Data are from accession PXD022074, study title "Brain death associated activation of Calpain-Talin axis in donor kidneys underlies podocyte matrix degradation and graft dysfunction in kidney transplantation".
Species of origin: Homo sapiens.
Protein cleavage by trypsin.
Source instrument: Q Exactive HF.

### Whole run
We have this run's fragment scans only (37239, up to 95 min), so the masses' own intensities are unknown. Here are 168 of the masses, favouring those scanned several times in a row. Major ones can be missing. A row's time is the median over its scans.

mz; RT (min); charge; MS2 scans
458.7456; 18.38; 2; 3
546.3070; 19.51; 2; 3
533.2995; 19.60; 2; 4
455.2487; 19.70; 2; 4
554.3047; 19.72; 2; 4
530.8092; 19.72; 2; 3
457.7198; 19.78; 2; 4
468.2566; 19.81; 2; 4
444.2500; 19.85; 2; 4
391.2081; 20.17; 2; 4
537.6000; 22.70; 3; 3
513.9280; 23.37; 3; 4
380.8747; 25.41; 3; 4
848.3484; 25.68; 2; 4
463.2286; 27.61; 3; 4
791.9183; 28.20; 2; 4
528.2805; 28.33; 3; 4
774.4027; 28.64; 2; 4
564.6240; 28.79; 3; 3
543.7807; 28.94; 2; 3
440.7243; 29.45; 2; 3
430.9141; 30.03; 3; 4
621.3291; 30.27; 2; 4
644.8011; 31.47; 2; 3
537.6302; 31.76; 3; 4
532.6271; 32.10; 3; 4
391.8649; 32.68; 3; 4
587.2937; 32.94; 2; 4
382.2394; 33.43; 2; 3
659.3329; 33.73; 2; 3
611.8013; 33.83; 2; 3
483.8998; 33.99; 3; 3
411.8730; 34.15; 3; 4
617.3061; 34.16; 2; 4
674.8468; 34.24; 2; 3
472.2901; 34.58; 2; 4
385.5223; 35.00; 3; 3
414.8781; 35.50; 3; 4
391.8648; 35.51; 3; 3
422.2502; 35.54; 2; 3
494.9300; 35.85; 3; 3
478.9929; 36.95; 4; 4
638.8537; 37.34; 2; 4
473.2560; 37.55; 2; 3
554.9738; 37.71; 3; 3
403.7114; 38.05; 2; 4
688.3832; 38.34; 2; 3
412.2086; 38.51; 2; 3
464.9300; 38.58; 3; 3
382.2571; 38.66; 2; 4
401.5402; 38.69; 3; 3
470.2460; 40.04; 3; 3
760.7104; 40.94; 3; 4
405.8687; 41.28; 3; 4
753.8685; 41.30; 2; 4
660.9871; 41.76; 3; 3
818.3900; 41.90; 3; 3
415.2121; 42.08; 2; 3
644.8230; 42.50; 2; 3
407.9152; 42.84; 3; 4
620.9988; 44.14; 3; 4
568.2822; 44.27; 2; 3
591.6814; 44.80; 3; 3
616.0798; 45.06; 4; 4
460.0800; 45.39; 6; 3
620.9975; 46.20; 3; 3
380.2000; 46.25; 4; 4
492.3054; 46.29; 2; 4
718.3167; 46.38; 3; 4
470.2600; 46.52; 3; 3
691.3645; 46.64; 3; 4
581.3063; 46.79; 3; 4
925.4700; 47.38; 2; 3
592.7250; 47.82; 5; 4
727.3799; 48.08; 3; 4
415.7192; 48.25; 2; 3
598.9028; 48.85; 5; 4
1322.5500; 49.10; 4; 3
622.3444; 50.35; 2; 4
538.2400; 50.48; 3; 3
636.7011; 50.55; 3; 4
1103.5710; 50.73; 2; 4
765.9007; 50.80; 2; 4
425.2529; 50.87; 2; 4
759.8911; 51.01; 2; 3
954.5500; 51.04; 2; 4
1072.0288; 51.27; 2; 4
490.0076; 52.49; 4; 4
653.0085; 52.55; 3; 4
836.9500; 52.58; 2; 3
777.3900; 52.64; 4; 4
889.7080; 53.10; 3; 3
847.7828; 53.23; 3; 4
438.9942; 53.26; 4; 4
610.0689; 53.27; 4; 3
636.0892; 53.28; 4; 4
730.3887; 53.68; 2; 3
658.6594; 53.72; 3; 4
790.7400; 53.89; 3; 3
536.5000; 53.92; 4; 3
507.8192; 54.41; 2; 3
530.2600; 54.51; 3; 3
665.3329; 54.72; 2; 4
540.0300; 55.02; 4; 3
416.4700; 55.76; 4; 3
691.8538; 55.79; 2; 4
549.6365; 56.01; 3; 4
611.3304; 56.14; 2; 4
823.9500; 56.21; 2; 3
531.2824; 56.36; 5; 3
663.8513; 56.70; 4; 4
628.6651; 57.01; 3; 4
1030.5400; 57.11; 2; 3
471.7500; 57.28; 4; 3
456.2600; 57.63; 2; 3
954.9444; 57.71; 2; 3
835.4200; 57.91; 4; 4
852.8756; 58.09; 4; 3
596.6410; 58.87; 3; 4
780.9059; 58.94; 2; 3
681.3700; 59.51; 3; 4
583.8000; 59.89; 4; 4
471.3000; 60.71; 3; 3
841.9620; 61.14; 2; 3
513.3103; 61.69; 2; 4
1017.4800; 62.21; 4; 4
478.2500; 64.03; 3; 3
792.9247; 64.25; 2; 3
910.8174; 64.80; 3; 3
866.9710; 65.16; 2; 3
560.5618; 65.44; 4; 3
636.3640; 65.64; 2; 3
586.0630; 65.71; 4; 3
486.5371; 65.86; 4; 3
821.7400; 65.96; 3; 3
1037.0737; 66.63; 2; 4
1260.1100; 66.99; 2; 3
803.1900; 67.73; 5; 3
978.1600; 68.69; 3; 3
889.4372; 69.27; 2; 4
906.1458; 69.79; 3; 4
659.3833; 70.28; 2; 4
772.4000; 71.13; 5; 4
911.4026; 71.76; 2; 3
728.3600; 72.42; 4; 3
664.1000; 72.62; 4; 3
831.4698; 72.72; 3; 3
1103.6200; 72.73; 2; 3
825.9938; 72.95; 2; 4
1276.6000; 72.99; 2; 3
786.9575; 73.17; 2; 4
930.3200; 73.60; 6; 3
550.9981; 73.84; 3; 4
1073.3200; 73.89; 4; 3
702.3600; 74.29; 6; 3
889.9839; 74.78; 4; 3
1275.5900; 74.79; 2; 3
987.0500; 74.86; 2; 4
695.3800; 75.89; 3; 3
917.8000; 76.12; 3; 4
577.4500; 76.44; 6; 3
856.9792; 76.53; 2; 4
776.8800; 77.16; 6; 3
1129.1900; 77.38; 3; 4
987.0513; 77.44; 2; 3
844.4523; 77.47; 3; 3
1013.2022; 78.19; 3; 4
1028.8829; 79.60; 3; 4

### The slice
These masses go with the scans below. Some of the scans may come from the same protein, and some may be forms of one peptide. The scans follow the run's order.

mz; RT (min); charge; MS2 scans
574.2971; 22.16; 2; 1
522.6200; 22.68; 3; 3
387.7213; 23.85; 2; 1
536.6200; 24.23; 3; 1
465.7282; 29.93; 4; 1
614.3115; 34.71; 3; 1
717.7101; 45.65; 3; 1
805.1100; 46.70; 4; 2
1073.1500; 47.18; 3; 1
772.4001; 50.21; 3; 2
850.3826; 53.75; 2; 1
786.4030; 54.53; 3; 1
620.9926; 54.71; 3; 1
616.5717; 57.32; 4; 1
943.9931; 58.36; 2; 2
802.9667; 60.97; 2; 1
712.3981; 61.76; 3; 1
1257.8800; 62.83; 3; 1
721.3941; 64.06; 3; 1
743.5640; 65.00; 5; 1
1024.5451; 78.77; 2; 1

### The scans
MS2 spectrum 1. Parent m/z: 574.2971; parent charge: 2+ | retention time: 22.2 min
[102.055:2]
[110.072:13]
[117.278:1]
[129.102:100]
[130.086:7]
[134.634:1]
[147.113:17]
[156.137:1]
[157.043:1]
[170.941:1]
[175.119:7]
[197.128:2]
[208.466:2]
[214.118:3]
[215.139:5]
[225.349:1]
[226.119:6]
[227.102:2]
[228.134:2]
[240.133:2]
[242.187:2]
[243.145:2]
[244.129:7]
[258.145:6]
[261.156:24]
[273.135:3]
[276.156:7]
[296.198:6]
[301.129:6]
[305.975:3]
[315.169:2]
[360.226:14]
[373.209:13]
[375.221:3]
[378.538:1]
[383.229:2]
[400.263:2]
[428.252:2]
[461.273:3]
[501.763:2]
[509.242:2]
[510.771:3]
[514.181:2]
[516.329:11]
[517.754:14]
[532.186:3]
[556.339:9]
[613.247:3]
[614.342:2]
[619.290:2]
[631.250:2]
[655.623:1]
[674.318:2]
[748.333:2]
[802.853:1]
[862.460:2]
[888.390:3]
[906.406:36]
Plausible peptides:
1) LKGTEDEVEK: 98%
Protein: Tropomyosin beta chain (TPM2, P07951)
Identified fragments: 129.102 y1-18, 906.406 y8, 147.113 y1, 517.754 y9^2, 130.086 y1-17, 276.156 y2, 258.145 y2-18, 375.221 y3, 888.390 y8-18, 509.242 y9-17^2, 242.187 b2, 619.290 y5, 748.333 y6, 383.229 b4-17, 102.055 immonium E, 400.263 b4

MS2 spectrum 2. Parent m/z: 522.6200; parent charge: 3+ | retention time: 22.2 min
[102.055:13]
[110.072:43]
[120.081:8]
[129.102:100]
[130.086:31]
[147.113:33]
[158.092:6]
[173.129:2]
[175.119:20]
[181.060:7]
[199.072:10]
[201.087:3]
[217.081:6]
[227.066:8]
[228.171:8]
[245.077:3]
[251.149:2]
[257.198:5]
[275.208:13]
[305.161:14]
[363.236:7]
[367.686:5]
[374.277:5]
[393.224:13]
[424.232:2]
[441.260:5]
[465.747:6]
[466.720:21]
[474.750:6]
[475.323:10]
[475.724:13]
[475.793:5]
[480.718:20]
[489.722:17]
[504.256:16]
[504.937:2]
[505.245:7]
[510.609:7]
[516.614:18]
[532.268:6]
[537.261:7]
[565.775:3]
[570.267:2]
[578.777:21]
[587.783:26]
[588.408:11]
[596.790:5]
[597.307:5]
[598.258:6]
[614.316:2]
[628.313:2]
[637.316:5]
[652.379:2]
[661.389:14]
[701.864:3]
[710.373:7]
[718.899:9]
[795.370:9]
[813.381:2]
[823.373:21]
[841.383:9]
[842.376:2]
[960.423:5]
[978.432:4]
Plausible peptides:
1) EDSQRPGAHLTVKK: 99%
Protein: Heterogeneous nuclear ribonucleoprotein A1 (HNRNPA1, P09651) (or a close relative)
Identified fragments: 129.102 y1-18, 110.072 immonium H, 147.113 y1, 130.086 y1-17, 587.783 b11-18^2, 823.373 b8-18, 480.718 b9-18^2, 516.614 prec-18^3, 489.722 b9^2, 661.389 y12^2, 102.055 a1, 275.208 y2, 588.408 y5, 475.323 y4, 841.383 b8, 718.899 y13^2, 227.066 b2-18, 228.171 internal-VK, 710.373 b13^2, 537.261 b10-18^2, 363.236 y6^2, 598.258 b5-18, 217.081 a2, 960.423 b9-18, 257.198 y2-18, 374.277 y3, 441.260 y12^3, 596.790 b11^2, 475.793 y9^2, 637.316 b12-18^2, 978.432 b9, 701.864 b13-17^2, 245.077 b2, 251.149 internal-HL, 652.379 y12-18^2, 813.381 a8

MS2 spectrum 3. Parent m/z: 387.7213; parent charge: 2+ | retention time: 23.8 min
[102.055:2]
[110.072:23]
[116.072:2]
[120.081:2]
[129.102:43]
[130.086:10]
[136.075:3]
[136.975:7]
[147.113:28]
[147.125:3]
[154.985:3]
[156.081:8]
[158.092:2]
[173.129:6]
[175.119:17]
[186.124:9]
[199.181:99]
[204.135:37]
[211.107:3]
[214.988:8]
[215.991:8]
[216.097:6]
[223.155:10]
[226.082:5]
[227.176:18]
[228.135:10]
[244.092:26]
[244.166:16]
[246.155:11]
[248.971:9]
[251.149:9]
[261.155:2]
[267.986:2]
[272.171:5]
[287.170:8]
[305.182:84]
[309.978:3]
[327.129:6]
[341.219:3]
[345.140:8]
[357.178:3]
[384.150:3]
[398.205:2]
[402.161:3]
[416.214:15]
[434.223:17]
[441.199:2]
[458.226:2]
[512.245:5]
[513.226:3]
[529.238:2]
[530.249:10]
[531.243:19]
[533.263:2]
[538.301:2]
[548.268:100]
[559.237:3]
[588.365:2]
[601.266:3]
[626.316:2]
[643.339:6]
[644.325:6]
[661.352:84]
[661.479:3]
Plausible peptides:
1) ILNETGK: 99%
Protein: Queuosine 5'-phosphate N-glycosylase/hydrolase (QNG1, Q5T6V5)
Identified fragments: 548.268 y5, 199.181 a2, 661.352 y6, 305.182 y3, 129.102 y1-18, 204.135 y2, 147.113 y1, 244.092 internal-NE, 531.243 y5-17, 227.176 b2, 434.223 y4, 416.214 y4-18, 130.086 y1-17, 228.135 internal-LN, 186.124 y2-18, 287.170 y3-18, 345.140 internal-NET, 327.129 internal-NET-18, 216.097 internal-NE-28, 643.339 y6-18, 644.325 y6-17, 226.082 internal-NE-18, 341.219 b3, 357.178 internal-LNE, 402.161 internal-NETG, 102.055 immonium E, 458.226 internal-LNET

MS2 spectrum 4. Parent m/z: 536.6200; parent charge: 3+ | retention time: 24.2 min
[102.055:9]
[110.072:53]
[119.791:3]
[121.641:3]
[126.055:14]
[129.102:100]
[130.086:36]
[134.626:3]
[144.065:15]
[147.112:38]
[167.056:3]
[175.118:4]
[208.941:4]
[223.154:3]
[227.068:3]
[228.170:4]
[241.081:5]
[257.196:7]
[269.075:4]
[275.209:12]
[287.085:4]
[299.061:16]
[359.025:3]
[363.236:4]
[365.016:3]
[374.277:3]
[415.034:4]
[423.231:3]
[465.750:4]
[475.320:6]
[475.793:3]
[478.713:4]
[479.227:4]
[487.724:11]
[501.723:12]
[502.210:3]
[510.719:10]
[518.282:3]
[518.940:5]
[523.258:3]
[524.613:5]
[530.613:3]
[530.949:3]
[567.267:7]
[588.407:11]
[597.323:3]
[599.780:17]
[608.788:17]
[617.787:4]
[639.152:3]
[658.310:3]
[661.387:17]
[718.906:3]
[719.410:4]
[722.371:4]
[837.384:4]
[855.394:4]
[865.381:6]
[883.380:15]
Relative to scan 2, the neutral mass is about 42.00 Da heavier. Shared peaks include that scan's y2, y3, y4, y5, y6^2, y9^2, y12^2 and y13^2. Shifted by that mass, divided by the ion's charge: that scan's b2 to 287.085, b8 to 883.380, b9^2 to 510.719, b11^2 to 617.787.
Plausible peptides:
1) (ac)-EDSQRPGAHLTVKK: 85%
2) anything else: 15%
Protein: Heterogeneous nuclear ribonucleoprotein A1 (HNRNPA1, P09651) (or a close relative)
Identified fragments: 129.102 y1-18, 110.072 immonium H, 147.112 y1, 130.086 y1-17, 661.387 y12^2, 608.788 b11-18^2, 144.065 a1, 883.380 b8, 275.209 y2, 501.723 b9-18^2, 588.407 y5, 510.719 b9^2, 102.055 immonium E, 257.196 y2-18, 567.267 b10^2, 475.320 y4, 865.381 b8-18, 855.394 a8, 719.410 y13^2 M+1, 287.085 b2, 363.236 y6^2, 228.170 internal-VK, 617.787 b11^2, 722.371 b13-18^2, 269.075 b2-18, 530.949 prec-17^3, 718.906 y13^2, 658.310 b12-18^2, 475.793 y9^2, 423.231 internal-AHLT, 530.613 prec-18^3, 502.210 b9-17^2, 374.277 y3

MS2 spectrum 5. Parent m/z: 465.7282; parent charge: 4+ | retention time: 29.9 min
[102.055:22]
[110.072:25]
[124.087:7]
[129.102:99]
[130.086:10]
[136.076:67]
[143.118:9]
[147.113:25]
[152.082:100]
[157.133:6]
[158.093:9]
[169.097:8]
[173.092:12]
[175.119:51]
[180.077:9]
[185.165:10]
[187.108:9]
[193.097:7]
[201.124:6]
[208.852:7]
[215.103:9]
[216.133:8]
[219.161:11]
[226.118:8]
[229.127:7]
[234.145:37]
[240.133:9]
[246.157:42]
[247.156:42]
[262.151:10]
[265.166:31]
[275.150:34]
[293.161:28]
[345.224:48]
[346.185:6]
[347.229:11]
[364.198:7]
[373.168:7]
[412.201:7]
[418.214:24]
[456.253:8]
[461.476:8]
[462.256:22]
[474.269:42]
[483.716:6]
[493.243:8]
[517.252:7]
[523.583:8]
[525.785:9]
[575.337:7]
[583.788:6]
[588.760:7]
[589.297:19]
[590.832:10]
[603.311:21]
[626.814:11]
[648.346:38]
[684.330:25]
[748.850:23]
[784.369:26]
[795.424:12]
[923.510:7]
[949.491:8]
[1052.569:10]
Plausible peptides:
1) (ac)-HIAEDSDRKYEEVAR: 85%
2) anything else: 15%
Protein: Tropomyosin beta chain (TPM2, P07951)
Identified fragments: 152.082 a1, 136.076 immonium Y, 175.119 y1, 345.224 y3, 246.157 y2, 474.269 y4, 275.150 b2-18, 265.166 a2, 293.161 b2, 784.369 y13^2, 684.330 y11^2, 110.072 immonium H, 418.214 y10^3, 748.850 y12^2, 102.055 immonium E, 603.311 y5, 626.814 y10^2, 525.785 y8^2, 180.077 b1, 158.093 y1-17, 456.253 y4-18, 493.243 b4, 461.476 prec-17^4, 229.127 y2-17, 364.198 b3, 346.185 b3-18, 483.716 b8^2

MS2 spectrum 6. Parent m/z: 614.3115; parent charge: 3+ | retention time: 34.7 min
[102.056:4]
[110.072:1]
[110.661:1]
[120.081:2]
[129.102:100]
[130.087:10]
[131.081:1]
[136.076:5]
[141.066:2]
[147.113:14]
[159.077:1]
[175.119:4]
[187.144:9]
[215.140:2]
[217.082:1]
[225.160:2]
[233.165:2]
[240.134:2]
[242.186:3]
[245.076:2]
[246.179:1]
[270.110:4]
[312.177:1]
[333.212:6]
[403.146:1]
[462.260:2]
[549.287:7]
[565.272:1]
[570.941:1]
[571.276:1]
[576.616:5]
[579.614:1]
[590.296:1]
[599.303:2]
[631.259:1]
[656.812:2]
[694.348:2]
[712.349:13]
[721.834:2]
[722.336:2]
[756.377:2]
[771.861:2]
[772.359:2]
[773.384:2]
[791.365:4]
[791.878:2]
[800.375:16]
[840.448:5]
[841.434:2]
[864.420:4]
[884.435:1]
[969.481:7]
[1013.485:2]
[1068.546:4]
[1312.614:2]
Compared with scan 1, the neutral mass is about 693.33 Da heavier. The peaks in common include that scan's b2 and y1. Moved by the same mass, divided by the ion's charge: scan 1's y2 to 969.481 (y8 here), y3 to 1068.546 (y9 here), y5 to 1312.614 (y11 here), y9^2 to 864.420 (y15^2 here).
Plausible peptides:
1) LKGTEDEVEKYSESVK: 99%
Protein: Tropomyosin beta chain (TPM2, P07951)
Identified fragments: 129.102 y1-18, 800.375 y14^2, 147.113 y1, 712.349 y6, 130.087 y1-17, 549.287 y5, 969.481 y8, 333.212 y3, 576.616 y15^3, 840.448 y7, 136.076 immonium Y, 1068.546 y9, 791.365 y14-18^2, 102.056 immonium E, 864.420 y15^2, 242.186 b2, 772.359 y13^2 M+1, 245.076 internal-ED, 599.303 y10^2, 141.066 internal-GT-18, 694.348 y6-18, 656.812 y11^2, 1312.614 y11, 771.861 y13^2, 225.160 b2-17, 462.260 y4, 403.146 internal-GTED, 131.081 internal-GT-28, 246.179 y2, 217.082 internal-SE, 590.296 y10-18^2, 159.077 internal-GT

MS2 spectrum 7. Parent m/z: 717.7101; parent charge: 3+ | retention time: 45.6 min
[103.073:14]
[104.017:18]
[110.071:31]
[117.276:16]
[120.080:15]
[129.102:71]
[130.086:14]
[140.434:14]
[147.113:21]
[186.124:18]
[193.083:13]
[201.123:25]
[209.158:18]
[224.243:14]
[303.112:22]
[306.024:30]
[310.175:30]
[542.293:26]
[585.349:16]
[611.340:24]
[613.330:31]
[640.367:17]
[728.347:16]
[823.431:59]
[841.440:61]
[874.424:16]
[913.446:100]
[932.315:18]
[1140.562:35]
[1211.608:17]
Plausible peptides:
1) EVAGKGDALVAGGIC(pam)QTSIYK: 40%
2) anything else: 60%
Protein: S-methylmethionine--homocysteine S-methyltransferase BHMT2 (BHMT2, Q9H2M3), if the peptide is right
Identified fragments: 913.446 y7, 129.102 y1-18, 841.440 b9, 823.431 b9-18, 1140.562 y10, 310.175 y2, 542.293 b6, 201.123 a2, 611.340 y5, 303.112 internal-C(pam)Q, 147.113 y1, 186.124 internal-GK, 1211.608 y11, 728.347 b8, 130.086 y1-17

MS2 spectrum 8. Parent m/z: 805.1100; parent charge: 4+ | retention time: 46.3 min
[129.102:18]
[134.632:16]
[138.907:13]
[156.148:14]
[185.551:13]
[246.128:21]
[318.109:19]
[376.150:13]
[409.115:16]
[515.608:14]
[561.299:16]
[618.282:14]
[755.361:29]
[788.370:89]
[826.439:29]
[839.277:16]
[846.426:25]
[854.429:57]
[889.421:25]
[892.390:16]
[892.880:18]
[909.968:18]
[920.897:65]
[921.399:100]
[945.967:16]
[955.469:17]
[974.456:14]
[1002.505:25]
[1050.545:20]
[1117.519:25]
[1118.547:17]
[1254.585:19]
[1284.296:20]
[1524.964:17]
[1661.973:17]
Plausible peptides:
1) ESDRPVAVTM(ox)C(cam)IGPEGDMHDITPGEC(cam)AVR via the M+2 peak: 90%
Protein: S-methylmethionine--homocysteine S-methyltransferase BHMT2 (BHMT2, Q9H2M3)
Identified fragments: 921.399 y17^2 M+1, 788.370 y7, 920.897 y17^2, 854.429 b8, 755.361 b7, 826.439 a8, 889.421 y8, 1117.519 y10, 1002.505 y9, 1254.585 y11, 955.469 b9, 892.390 y16^2

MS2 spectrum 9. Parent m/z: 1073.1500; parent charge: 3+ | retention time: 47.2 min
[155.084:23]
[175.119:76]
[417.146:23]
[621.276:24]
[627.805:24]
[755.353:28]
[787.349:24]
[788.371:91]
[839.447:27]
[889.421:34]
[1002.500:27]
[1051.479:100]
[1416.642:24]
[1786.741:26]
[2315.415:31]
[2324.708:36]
Plausible peptides:
1) ESDRPVAVTMC(cam)IGPEGDM(ox)HDITPGEC(cam)AVR via the M+2 peak: 80%
2) ESDRPVAVTM(ox)C(cam)IGPEGDMHDITPGEC(cam)AVR via the M+2 peak: 10%
Protein: S-methylmethionine--homocysteine S-methyltransferase BHMT2 (BHMT2, Q9H2M3)
Identified fragments (best match): 788.371 y7, 175.119 y1, 889.421 y8, 1002.500 y9, 787.349 y14^2, 627.805 y11^2, 1416.642 b13

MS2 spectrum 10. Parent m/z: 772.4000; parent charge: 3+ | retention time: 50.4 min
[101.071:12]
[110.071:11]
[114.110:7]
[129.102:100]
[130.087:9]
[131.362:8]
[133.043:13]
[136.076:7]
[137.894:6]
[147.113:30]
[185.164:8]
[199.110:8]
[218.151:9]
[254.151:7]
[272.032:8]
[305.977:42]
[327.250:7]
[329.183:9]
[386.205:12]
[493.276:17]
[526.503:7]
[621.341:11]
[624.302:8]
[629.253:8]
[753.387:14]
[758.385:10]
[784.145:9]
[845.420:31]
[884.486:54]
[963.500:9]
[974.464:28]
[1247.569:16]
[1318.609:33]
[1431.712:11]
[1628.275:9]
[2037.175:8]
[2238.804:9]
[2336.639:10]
Plausible peptides:
1) KIDGQQTIIAC(cam)IESHQFQAK: 99%
Protein: F-actin-capping protein subunit alpha-2 (CAPZA2, P47755)
Identified fragments: 129.102 y1-18, 884.486 b8, 1318.609 y11, 845.420 y7, 147.113 y1, 974.464 y8, 493.276 y4, 1247.569 y10, 753.387 b7-18, 133.043 immonium C(cam), 101.071 immonium Q, 386.205 b7^2, 110.071 immonium H, 1431.712 y12, 621.341 y5, 758.385 y6, 218.151 y2, 329.183 y3-17, 130.087 y1-17, 624.302 y10^2, 199.110 b4-17^2

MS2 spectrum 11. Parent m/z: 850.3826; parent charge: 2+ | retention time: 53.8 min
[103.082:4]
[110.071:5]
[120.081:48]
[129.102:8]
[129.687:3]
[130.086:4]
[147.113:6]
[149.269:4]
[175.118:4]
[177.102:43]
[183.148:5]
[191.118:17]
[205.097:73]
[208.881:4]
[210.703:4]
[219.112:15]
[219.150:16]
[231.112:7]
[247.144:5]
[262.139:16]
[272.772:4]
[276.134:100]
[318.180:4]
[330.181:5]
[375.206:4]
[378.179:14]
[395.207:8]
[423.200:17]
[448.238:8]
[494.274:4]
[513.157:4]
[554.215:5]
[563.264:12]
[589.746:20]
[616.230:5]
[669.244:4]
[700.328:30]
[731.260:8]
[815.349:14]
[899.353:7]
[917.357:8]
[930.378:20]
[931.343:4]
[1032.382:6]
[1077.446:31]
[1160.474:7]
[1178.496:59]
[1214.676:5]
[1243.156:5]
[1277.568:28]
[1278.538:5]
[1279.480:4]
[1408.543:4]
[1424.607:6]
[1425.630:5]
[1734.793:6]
Plausible peptides:
1) GFAFVTFDDHDSVDK: 99%
Protein: Heterogeneous nuclear ribonucleoprotein A1 (HNRNPA1, P09651) (or a close relative)
Identified fragments: 276.134 b3, 205.097 b2, 1178.496 y10, 120.081 immonium F, 177.102 a2, 1077.446 y9, 700.328 y6, 1277.568 y11, 589.746 y10^2, 930.378 y8, 423.200 b4, 191.118 internal-FA-28, 262.139 y2, 219.150 internal-FV-28, 219.112 internal-FA, 815.349 y7, 563.264 y5, 395.207 a4, 448.238 y4, 129.102 y1-18, 1160.474 y10-18, 147.113 y1, 1424.607 y12, 110.071 immonium H, 247.144 internal-FV, 318.180 internal-AFV, 130.086 y1-17

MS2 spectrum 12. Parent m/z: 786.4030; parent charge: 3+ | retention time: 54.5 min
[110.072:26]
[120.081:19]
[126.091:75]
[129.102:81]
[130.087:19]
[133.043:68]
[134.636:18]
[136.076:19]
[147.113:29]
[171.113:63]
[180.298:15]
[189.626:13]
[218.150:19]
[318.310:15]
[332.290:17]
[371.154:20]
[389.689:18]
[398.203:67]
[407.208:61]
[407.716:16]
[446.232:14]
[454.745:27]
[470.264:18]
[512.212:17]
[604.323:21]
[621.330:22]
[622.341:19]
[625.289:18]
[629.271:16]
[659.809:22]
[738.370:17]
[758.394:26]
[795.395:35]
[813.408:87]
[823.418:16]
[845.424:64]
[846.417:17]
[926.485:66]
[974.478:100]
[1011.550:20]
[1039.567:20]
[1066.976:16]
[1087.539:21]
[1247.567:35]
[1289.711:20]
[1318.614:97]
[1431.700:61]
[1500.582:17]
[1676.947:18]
Against scan 10, the neutral mass is about 42.01 Da heavier. Recurring here: scan 10's y2, y5, y6, y7, y8, y10, y11 and y12. Moved by the same mass, divided by the ion's charge: that scan's b7^2 to 407.208, b8 to 926.485.
Plausible peptides:
1) (ac)-KIDGQQTIIAC(cam)IESHQFQAK: 90%
Protein: F-actin-capping protein subunit alpha-2 (CAPZA2, P47755)
Identified fragments: 974.478 y8, 1318.614 y11, 813.408 b7, 129.102 y1-18, 133.043 immonium C(cam), 398.203 b7-18^2, 926.485 b8, 845.424 y7, 171.113 b1, 407.208 b7^2, 1431.700 y12, 795.395 b7-18, 1247.567 y10, 147.113 y1, 454.745 b8-18^2, 758.394 y6, 110.072 immonium H, 659.809 y11^2, 621.330 y5, 1087.539 y9, 1039.567 b9, 130.087 y1-17, 120.081 immonium F, 218.150 y2, 823.418 y14^2

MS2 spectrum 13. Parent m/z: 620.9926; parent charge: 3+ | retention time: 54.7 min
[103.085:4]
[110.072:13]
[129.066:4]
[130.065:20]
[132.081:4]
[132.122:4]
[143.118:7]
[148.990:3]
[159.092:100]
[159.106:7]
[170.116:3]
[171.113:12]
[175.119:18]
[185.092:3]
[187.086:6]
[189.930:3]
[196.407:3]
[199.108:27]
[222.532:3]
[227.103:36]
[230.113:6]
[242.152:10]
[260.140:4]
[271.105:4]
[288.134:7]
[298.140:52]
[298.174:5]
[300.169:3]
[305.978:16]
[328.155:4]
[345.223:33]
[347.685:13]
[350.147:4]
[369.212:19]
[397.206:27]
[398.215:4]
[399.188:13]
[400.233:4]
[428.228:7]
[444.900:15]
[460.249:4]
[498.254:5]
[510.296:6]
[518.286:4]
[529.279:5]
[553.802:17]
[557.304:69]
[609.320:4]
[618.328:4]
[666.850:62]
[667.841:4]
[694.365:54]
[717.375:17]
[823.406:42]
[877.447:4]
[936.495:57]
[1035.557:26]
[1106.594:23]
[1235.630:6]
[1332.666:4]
Plausible peptides:
1) AGLWTPEAVIEHPDAVR: 99%
Protein: S-methylmethionine--homocysteine S-methyltransferase BHMT2 (BHMT2, Q9H2M3)
Identified fragments: 159.092 immonium W, 557.304 y5, 666.850 y12^2, 936.495 y8, 694.365 y6, 298.140 internal-PEA, 823.406 y7, 227.103 internal-PE, 345.223 y3, 397.206 internal-PEAV, 199.108 internal-TP, 1035.557 y9, 1106.594 y10, 175.119 y1, 717.375 y13^2, 553.802 y10^2, 347.685 y6^2, 110.072 immonium H, 399.188 internal-TPEA, 171.113 internal-GL, 242.152 b3, 288.134 internal-WT, 428.228 b4, 143.118 internal-GL-28, 1235.630 y11, 510.296 internal-PEAVI, 529.279 b5, 400.233 a4, 350.147 internal-HPD, 618.328 y11^2, 609.320 y11-18^2, 260.140 internal-WT-28, 518.286 y9^2, 129.066 b2, 460.249 y4, 300.169 internal-LW

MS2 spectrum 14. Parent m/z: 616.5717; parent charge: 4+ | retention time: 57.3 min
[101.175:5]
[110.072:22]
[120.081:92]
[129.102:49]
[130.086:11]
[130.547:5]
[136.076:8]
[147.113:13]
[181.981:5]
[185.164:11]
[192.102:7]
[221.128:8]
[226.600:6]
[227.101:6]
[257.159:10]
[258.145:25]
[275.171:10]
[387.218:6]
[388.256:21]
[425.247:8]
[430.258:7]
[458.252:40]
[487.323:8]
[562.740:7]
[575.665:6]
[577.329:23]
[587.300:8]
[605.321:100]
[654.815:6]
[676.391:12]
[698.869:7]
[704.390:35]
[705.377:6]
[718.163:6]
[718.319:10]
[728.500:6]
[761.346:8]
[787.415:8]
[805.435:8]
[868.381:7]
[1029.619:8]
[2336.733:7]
Plausible peptides:
1) (+26)-RGFAFVTFDDHDSVDKIVIQK: 85%
2) anything else: 15%
Protein: Heterogeneous nuclear ribonucleoprotein A1 (HNRNPA1, P09651) (or a close relative)
Identified fragments: 605.321 b5, 120.081 immonium F, 129.102 y1-18, 458.252 b4, 704.390 b6, 258.145 y2-17, 110.072 immonium H, 388.256 y3, 147.113 y1, 676.391 a6, 130.086 y1-17, 257.159 y2-18, 275.171 y2, 787.415 b7-18, 805.435 b7, 761.346 b13^2, 587.300 y15^3, 1029.619 y9, 487.323 y4, 868.381 b15^2, 698.869 y12^2, 430.258 a4, 728.500 y6, 387.218 b3

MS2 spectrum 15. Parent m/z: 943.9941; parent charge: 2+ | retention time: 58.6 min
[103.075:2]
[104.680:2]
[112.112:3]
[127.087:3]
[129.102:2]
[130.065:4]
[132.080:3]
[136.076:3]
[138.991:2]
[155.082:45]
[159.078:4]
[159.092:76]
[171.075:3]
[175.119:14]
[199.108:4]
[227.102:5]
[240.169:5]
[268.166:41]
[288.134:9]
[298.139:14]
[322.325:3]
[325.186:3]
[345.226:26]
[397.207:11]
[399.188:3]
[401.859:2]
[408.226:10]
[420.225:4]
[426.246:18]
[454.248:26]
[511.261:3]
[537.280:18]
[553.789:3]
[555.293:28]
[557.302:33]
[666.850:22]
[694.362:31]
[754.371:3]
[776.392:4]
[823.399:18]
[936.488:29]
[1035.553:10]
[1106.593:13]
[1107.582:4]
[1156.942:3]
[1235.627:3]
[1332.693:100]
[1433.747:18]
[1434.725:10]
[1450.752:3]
Relative to scan 13, the neutral mass is about 26.02 Da heavier. Shared peaks include scan 13's y5, y6, y7, y8, y9, y10, y11 and y12^2. Shifted by that mass: scan 13's b2 to 155.082, b3 to 268.166, b4 to 454.248, b5 to 555.293.
Plausible peptides:
1) (+26)-AGLWTPEAVIEHPDAVR: 90%
Protein: S-methylmethionine--homocysteine S-methyltransferase BHMT2 (BHMT2, Q9H2M3)
Identified fragments: 1332.693 y12, 159.092 immonium W, 155.082 b2, 268.166 b3, 557.302 y5, 694.362 y6, 936.488 y8, 555.293 b5, 345.226 y3, 454.248 b4, 666.850 y12^2, 537.280 b5-18, 823.399 y7, 1433.747 y13, 298.139 internal-PEA, 175.119 y1, 1106.593 y10, 397.207 internal-PEAV, 1035.553 y9, 288.134 internal-WT, 240.169 a3, 227.102 internal-PE, 199.108 internal-TP, 1235.627 y11, 127.087 a2, 399.188 internal-TPEA

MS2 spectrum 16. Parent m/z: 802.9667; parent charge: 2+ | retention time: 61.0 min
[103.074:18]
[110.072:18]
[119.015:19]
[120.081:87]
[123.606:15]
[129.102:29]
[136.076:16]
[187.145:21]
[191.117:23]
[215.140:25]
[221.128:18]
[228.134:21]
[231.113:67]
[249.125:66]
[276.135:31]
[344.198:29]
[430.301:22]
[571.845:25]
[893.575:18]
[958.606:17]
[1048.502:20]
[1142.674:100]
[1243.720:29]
Plausible peptides:
1) FTITPSTTQVVGILK: 90%
Protein: F-actin-capping protein subunit alpha-2 (CAPZA2, P47755)
Identified fragments: 1142.674 y11, 120.081 immonium F, 231.113 b2-18, 249.125 b2, 1243.720 y12, 129.102 y1-18, 344.198 b3-18, 215.140 internal-TI, 571.845 y11^2, 430.301 y4, 187.145 internal-TI-28, 228.134 internal-QV, 221.128 a2, 958.606 y9

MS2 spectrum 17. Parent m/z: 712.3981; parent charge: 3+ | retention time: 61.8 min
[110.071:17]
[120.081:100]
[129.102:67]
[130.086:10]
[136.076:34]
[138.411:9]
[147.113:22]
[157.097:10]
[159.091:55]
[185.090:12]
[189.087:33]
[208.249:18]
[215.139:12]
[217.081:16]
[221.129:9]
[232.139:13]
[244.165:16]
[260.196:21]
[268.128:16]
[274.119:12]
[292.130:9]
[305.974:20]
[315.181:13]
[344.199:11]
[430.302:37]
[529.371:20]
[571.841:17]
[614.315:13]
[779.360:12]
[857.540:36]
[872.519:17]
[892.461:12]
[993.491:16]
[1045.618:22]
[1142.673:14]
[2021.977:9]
Relative to scan 16, the neutral mass is about 530.25 Da heavier. Recurring here: scan 16's y4, y11 and y11^2. Shifted by that mass: scan 16's b2 to 779.360 (b6 here).
Plausible peptides:
1) SEWKFTITPSTTQVVGILK: 99%
Protein: F-actin-capping protein subunit alpha-2 (CAPZA2, P47755)
Identified fragments: 120.081 immonium F, 129.102 y1-18, 159.091 immonium W, 430.302 y4, 857.540 y8, 189.087 a2, 147.113 y1, 1045.618 y10, 260.196 y2, 529.371 y5, 571.841 y11^2, 217.081 b2, 993.491 b8, 1142.673 y11, 614.315 internal-PSTTQV, 315.181 internal-WK, 215.139 internal-TI, 779.360 b6, 185.090 internal-PS, 892.461 b7, 157.097 internal-VG, 130.086 y1-17

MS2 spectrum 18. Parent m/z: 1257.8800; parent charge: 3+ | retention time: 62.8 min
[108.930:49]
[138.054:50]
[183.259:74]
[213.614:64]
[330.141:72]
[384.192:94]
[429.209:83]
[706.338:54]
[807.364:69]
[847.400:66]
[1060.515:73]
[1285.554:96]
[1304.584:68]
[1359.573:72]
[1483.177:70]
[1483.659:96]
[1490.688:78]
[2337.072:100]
Plausible peptides:
1) AGSNVM(ox)QTFTFSASEDN(deam)MESKWEDVNAAAC(cam)DLAR via the M+2 peak: 25%
2) AGSNVMQTFTFSASEDNM(ox)ESKWEDVNAAAC(cam)DLAR via the M+3 peak: 25%
3) AGSNVM(ox)QTFTFSASEDNMESKWEDVNAAAC(cam)DLAR via the M+3 peak: 10%
4) anything else: 40%
Protein: S-methylmethionine--homocysteine S-methyltransferase BHMT2 (BHMT2, Q9H2M3), if the peptide is right
Identified fragments (best match): 1285.554 y23^2, 429.209 b5, 1490.688 y13, 1060.515 y10, 330.141 b4, 1304.584 y12, 847.400 y8

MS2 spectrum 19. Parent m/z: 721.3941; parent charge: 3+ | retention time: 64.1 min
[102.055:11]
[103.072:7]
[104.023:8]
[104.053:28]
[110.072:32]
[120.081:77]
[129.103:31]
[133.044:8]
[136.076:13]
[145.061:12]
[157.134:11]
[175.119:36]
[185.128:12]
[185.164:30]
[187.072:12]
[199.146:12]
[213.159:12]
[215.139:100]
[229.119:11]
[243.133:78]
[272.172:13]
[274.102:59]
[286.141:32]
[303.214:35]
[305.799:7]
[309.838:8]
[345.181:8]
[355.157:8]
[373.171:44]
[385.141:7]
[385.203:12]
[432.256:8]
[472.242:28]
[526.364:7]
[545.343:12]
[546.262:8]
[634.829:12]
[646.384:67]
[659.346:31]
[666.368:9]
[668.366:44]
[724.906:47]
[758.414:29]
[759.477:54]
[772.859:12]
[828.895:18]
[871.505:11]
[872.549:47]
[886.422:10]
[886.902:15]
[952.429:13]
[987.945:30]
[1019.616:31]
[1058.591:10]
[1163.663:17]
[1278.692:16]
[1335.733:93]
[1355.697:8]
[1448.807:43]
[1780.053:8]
Plausible peptides:
1) LESGEVVIGDGSFLITLEKR: 99%
Protein: S-methylmethionine--homocysteine S-methyltransferase BHMT2 (BHMT2, Q9H2M3)
Identified fragments: 215.139 a2, 1335.733 y12, 243.133 b2, 120.081 immonium F, 646.384 y5, 274.102 internal-ESG, 759.477 y6, 872.549 y7, 724.906 y13^2, 668.366 y12^2, 373.171 internal-SGEV, 1448.807 y13, 175.119 y1, 303.214 y2, 286.141 internal-GEV, 1019.616 y8, 185.164 internal-VI-28, 1163.663 y10, 1278.692 y11, 199.146 internal-VV, 145.061 internal-SG, 213.159 internal-VI, 545.343 y4, 187.072 internal-GE, 102.055 immonium E, 229.119 internal-EV, 432.256 y3

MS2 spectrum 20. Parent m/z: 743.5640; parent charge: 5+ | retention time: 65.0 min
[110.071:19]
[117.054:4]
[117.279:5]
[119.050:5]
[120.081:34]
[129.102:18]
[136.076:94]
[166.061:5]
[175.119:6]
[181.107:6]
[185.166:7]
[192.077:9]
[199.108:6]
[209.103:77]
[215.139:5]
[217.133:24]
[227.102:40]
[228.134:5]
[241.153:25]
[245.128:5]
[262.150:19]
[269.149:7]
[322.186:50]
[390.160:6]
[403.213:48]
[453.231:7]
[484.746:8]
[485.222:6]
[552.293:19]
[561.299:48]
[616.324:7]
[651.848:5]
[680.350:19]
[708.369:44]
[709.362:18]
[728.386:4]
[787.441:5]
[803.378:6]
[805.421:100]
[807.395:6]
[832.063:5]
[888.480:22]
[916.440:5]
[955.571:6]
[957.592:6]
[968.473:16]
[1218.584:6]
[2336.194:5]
Plausible peptides:
1) AHLMVQPLGFHAPDC(cam)GKEGFVDLPEYPFGLESR: 90%
Protein: S-methylmethionine--homocysteine S-methyltransferase BHMT2 (BHMT2, Q9H2M3)
Identified fragments: 805.421 y7, 136.076 immonium Y, 209.103 b2, 322.186 b3, 403.213 y7^2, 561.299 y5, 708.369 y6, 227.102 internal-PE, 120.081 immonium F, 110.071 immonium H, 262.150 y2, 552.293 b5, 680.350 b6, 968.473 y8, 484.746 y8^2, 453.231 b4, 616.324 b11^2, 175.119 y1, 199.108 internal-PE-28, 181.107 a2, 228.134 internal-VQ, 651.848 b12^2, 245.128 y2-17

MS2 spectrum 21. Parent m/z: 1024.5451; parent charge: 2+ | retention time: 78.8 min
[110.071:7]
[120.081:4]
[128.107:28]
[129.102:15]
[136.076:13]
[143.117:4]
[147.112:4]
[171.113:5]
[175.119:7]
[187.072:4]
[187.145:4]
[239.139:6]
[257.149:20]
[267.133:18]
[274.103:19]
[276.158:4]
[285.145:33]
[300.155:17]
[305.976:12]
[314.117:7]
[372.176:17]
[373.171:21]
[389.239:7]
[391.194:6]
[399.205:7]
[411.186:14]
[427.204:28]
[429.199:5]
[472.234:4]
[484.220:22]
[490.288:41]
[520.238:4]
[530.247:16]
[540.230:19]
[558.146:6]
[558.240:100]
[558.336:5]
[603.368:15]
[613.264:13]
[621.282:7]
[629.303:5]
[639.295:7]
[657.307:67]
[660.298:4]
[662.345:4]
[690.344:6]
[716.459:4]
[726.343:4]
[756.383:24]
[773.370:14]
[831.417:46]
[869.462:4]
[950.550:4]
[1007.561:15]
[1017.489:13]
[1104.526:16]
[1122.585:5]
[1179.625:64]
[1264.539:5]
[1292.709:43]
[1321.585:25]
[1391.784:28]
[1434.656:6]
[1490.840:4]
Plausible peptides:
1) (ac)-LESGEVVIGDGSFLITLEK: 85%
2) anything else: 15%
Protein: S-methylmethionine--homocysteine S-methyltransferase BHMT2 (BHMT2, Q9H2M3)
Identified fragments: 558.240 b5, 657.307 b6, 1179.625 y11, 1292.709 y12, 490.288 y4, 285.145 b2, 1391.784 y13, 128.107 a1, 756.383 b7, 373.171 internal-SGEV, 257.149 a2, 540.230 b5-18, 274.103 internal-ESG, 267.133 b2-18, 372.176 b3, 530.247 a5, 129.102 y1-18, 603.368 y5, 1007.561 y9, 411.186 b4-18, 389.239 y3, 639.295 b6-18, 1122.585 y10, 171.113 internal-IG, 429.199 b4, 120.081 immonium F, 716.459 y6, 276.158 y2, 950.550 y8, 187.072 internal-GE, 1490.840 y14, 143.117 internal-IG-28, 869.462 b8, 147.112 y1

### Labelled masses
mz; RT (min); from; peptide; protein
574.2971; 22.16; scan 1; LKGTEDEVEK; TPM2
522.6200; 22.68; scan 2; EDSQRPGAHLTVKK; HNRNPA1 (or a close relative)
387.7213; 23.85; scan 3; ILNETGK; QNG1
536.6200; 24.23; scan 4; (ac)-EDSQRPGAHLTVKK; HNRNPA1 (or a close relative)
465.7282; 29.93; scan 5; (ac)-HIAEDSDRKYEEVAR; TPM2
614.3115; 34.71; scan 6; LKGTEDEVEKYSESVK; TPM2
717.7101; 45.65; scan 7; EVAGKGDALVAGGIC(pam)QTSIYK (only a guess); BHMT2, if the peptide is right
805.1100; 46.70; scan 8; ESDRPVAVTM(ox)C(cam)IGPEGDMHDITPGEC(cam)AVR via the M+2 peak; BHMT2
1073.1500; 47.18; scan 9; ESDRPVAVTMC(cam)IGPEGDM(ox)HDITPGEC(cam)AVR via the M+2 peak (site uncertain); BHMT2
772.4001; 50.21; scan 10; KIDGQQTIIAC(cam)IESHQFQAK; CAPZA2
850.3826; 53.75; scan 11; GFAFVTFDDHDSVDK; HNRNPA1 (or a close relative)
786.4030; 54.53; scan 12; (ac)-KIDGQQTIIAC(cam)IESHQFQAK; CAPZA2
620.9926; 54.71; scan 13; AGLWTPEAVIEHPDAVR; BHMT2
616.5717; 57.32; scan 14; (+26)-RGFAFVTFDDHDSVDKIVIQK; HNRNPA1 (or a close relative)
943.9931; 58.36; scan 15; (+26)-AGLWTPEAVIEHPDAVR; BHMT2
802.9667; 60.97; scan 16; FTITPSTTQVVGILK; CAPZA2
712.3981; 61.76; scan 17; SEWKFTITPSTTQVVGILK; CAPZA2
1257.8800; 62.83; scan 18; AGSNVM(ox)QTFTFSASEDN(deam)MESKWEDVNAAAC(cam)DLAR via the M+2 peak (only a guess); BHMT2, if the peptide is right
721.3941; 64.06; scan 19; LESGEVVIGDGSFLITLEKR; BHMT2
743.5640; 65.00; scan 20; AHLMVQPLGFHAPDC(cam)GKEGFVDLPEYPFGLESR; BHMT2
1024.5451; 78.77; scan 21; (ac)-LESGEVVIGDGSFLITLEK; BHMT2

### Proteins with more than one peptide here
- Scans 1, 5 and 6: 3 peptides of Tropomyosin beta chain (TPM2, P07951). These scans cover residues 50-65 and 153-167 of its 284 residues.
- Scans 2, 4, 11 and 14: 3 peptides of Heterogeneous nuclear ribonucleoprotein A1 (HNRNPA1, P09651). These scans cover residues 93-106 and 146-166 of its 372 residues. Each could also come from a close relative.
- Scans 8, 9, 13, 15, 19, 20 and 21: 5 peptides of S-methylmethionine--homocysteine S-methyltransferase BHMT2 (BHMT2, Q9H2M3). These scans cover residues 17-36, 41-57, 167-195 and 233-265 of its 363 residues. Scans 7 and 18 may belong here too.
- Scans 10, 12, 16 and 17: 3 peptides of F-actin-capping protein subunit alpha-2 (CAPZA2, P47755). These scans cover residues 147-166 and 175-193 of its 286 residues.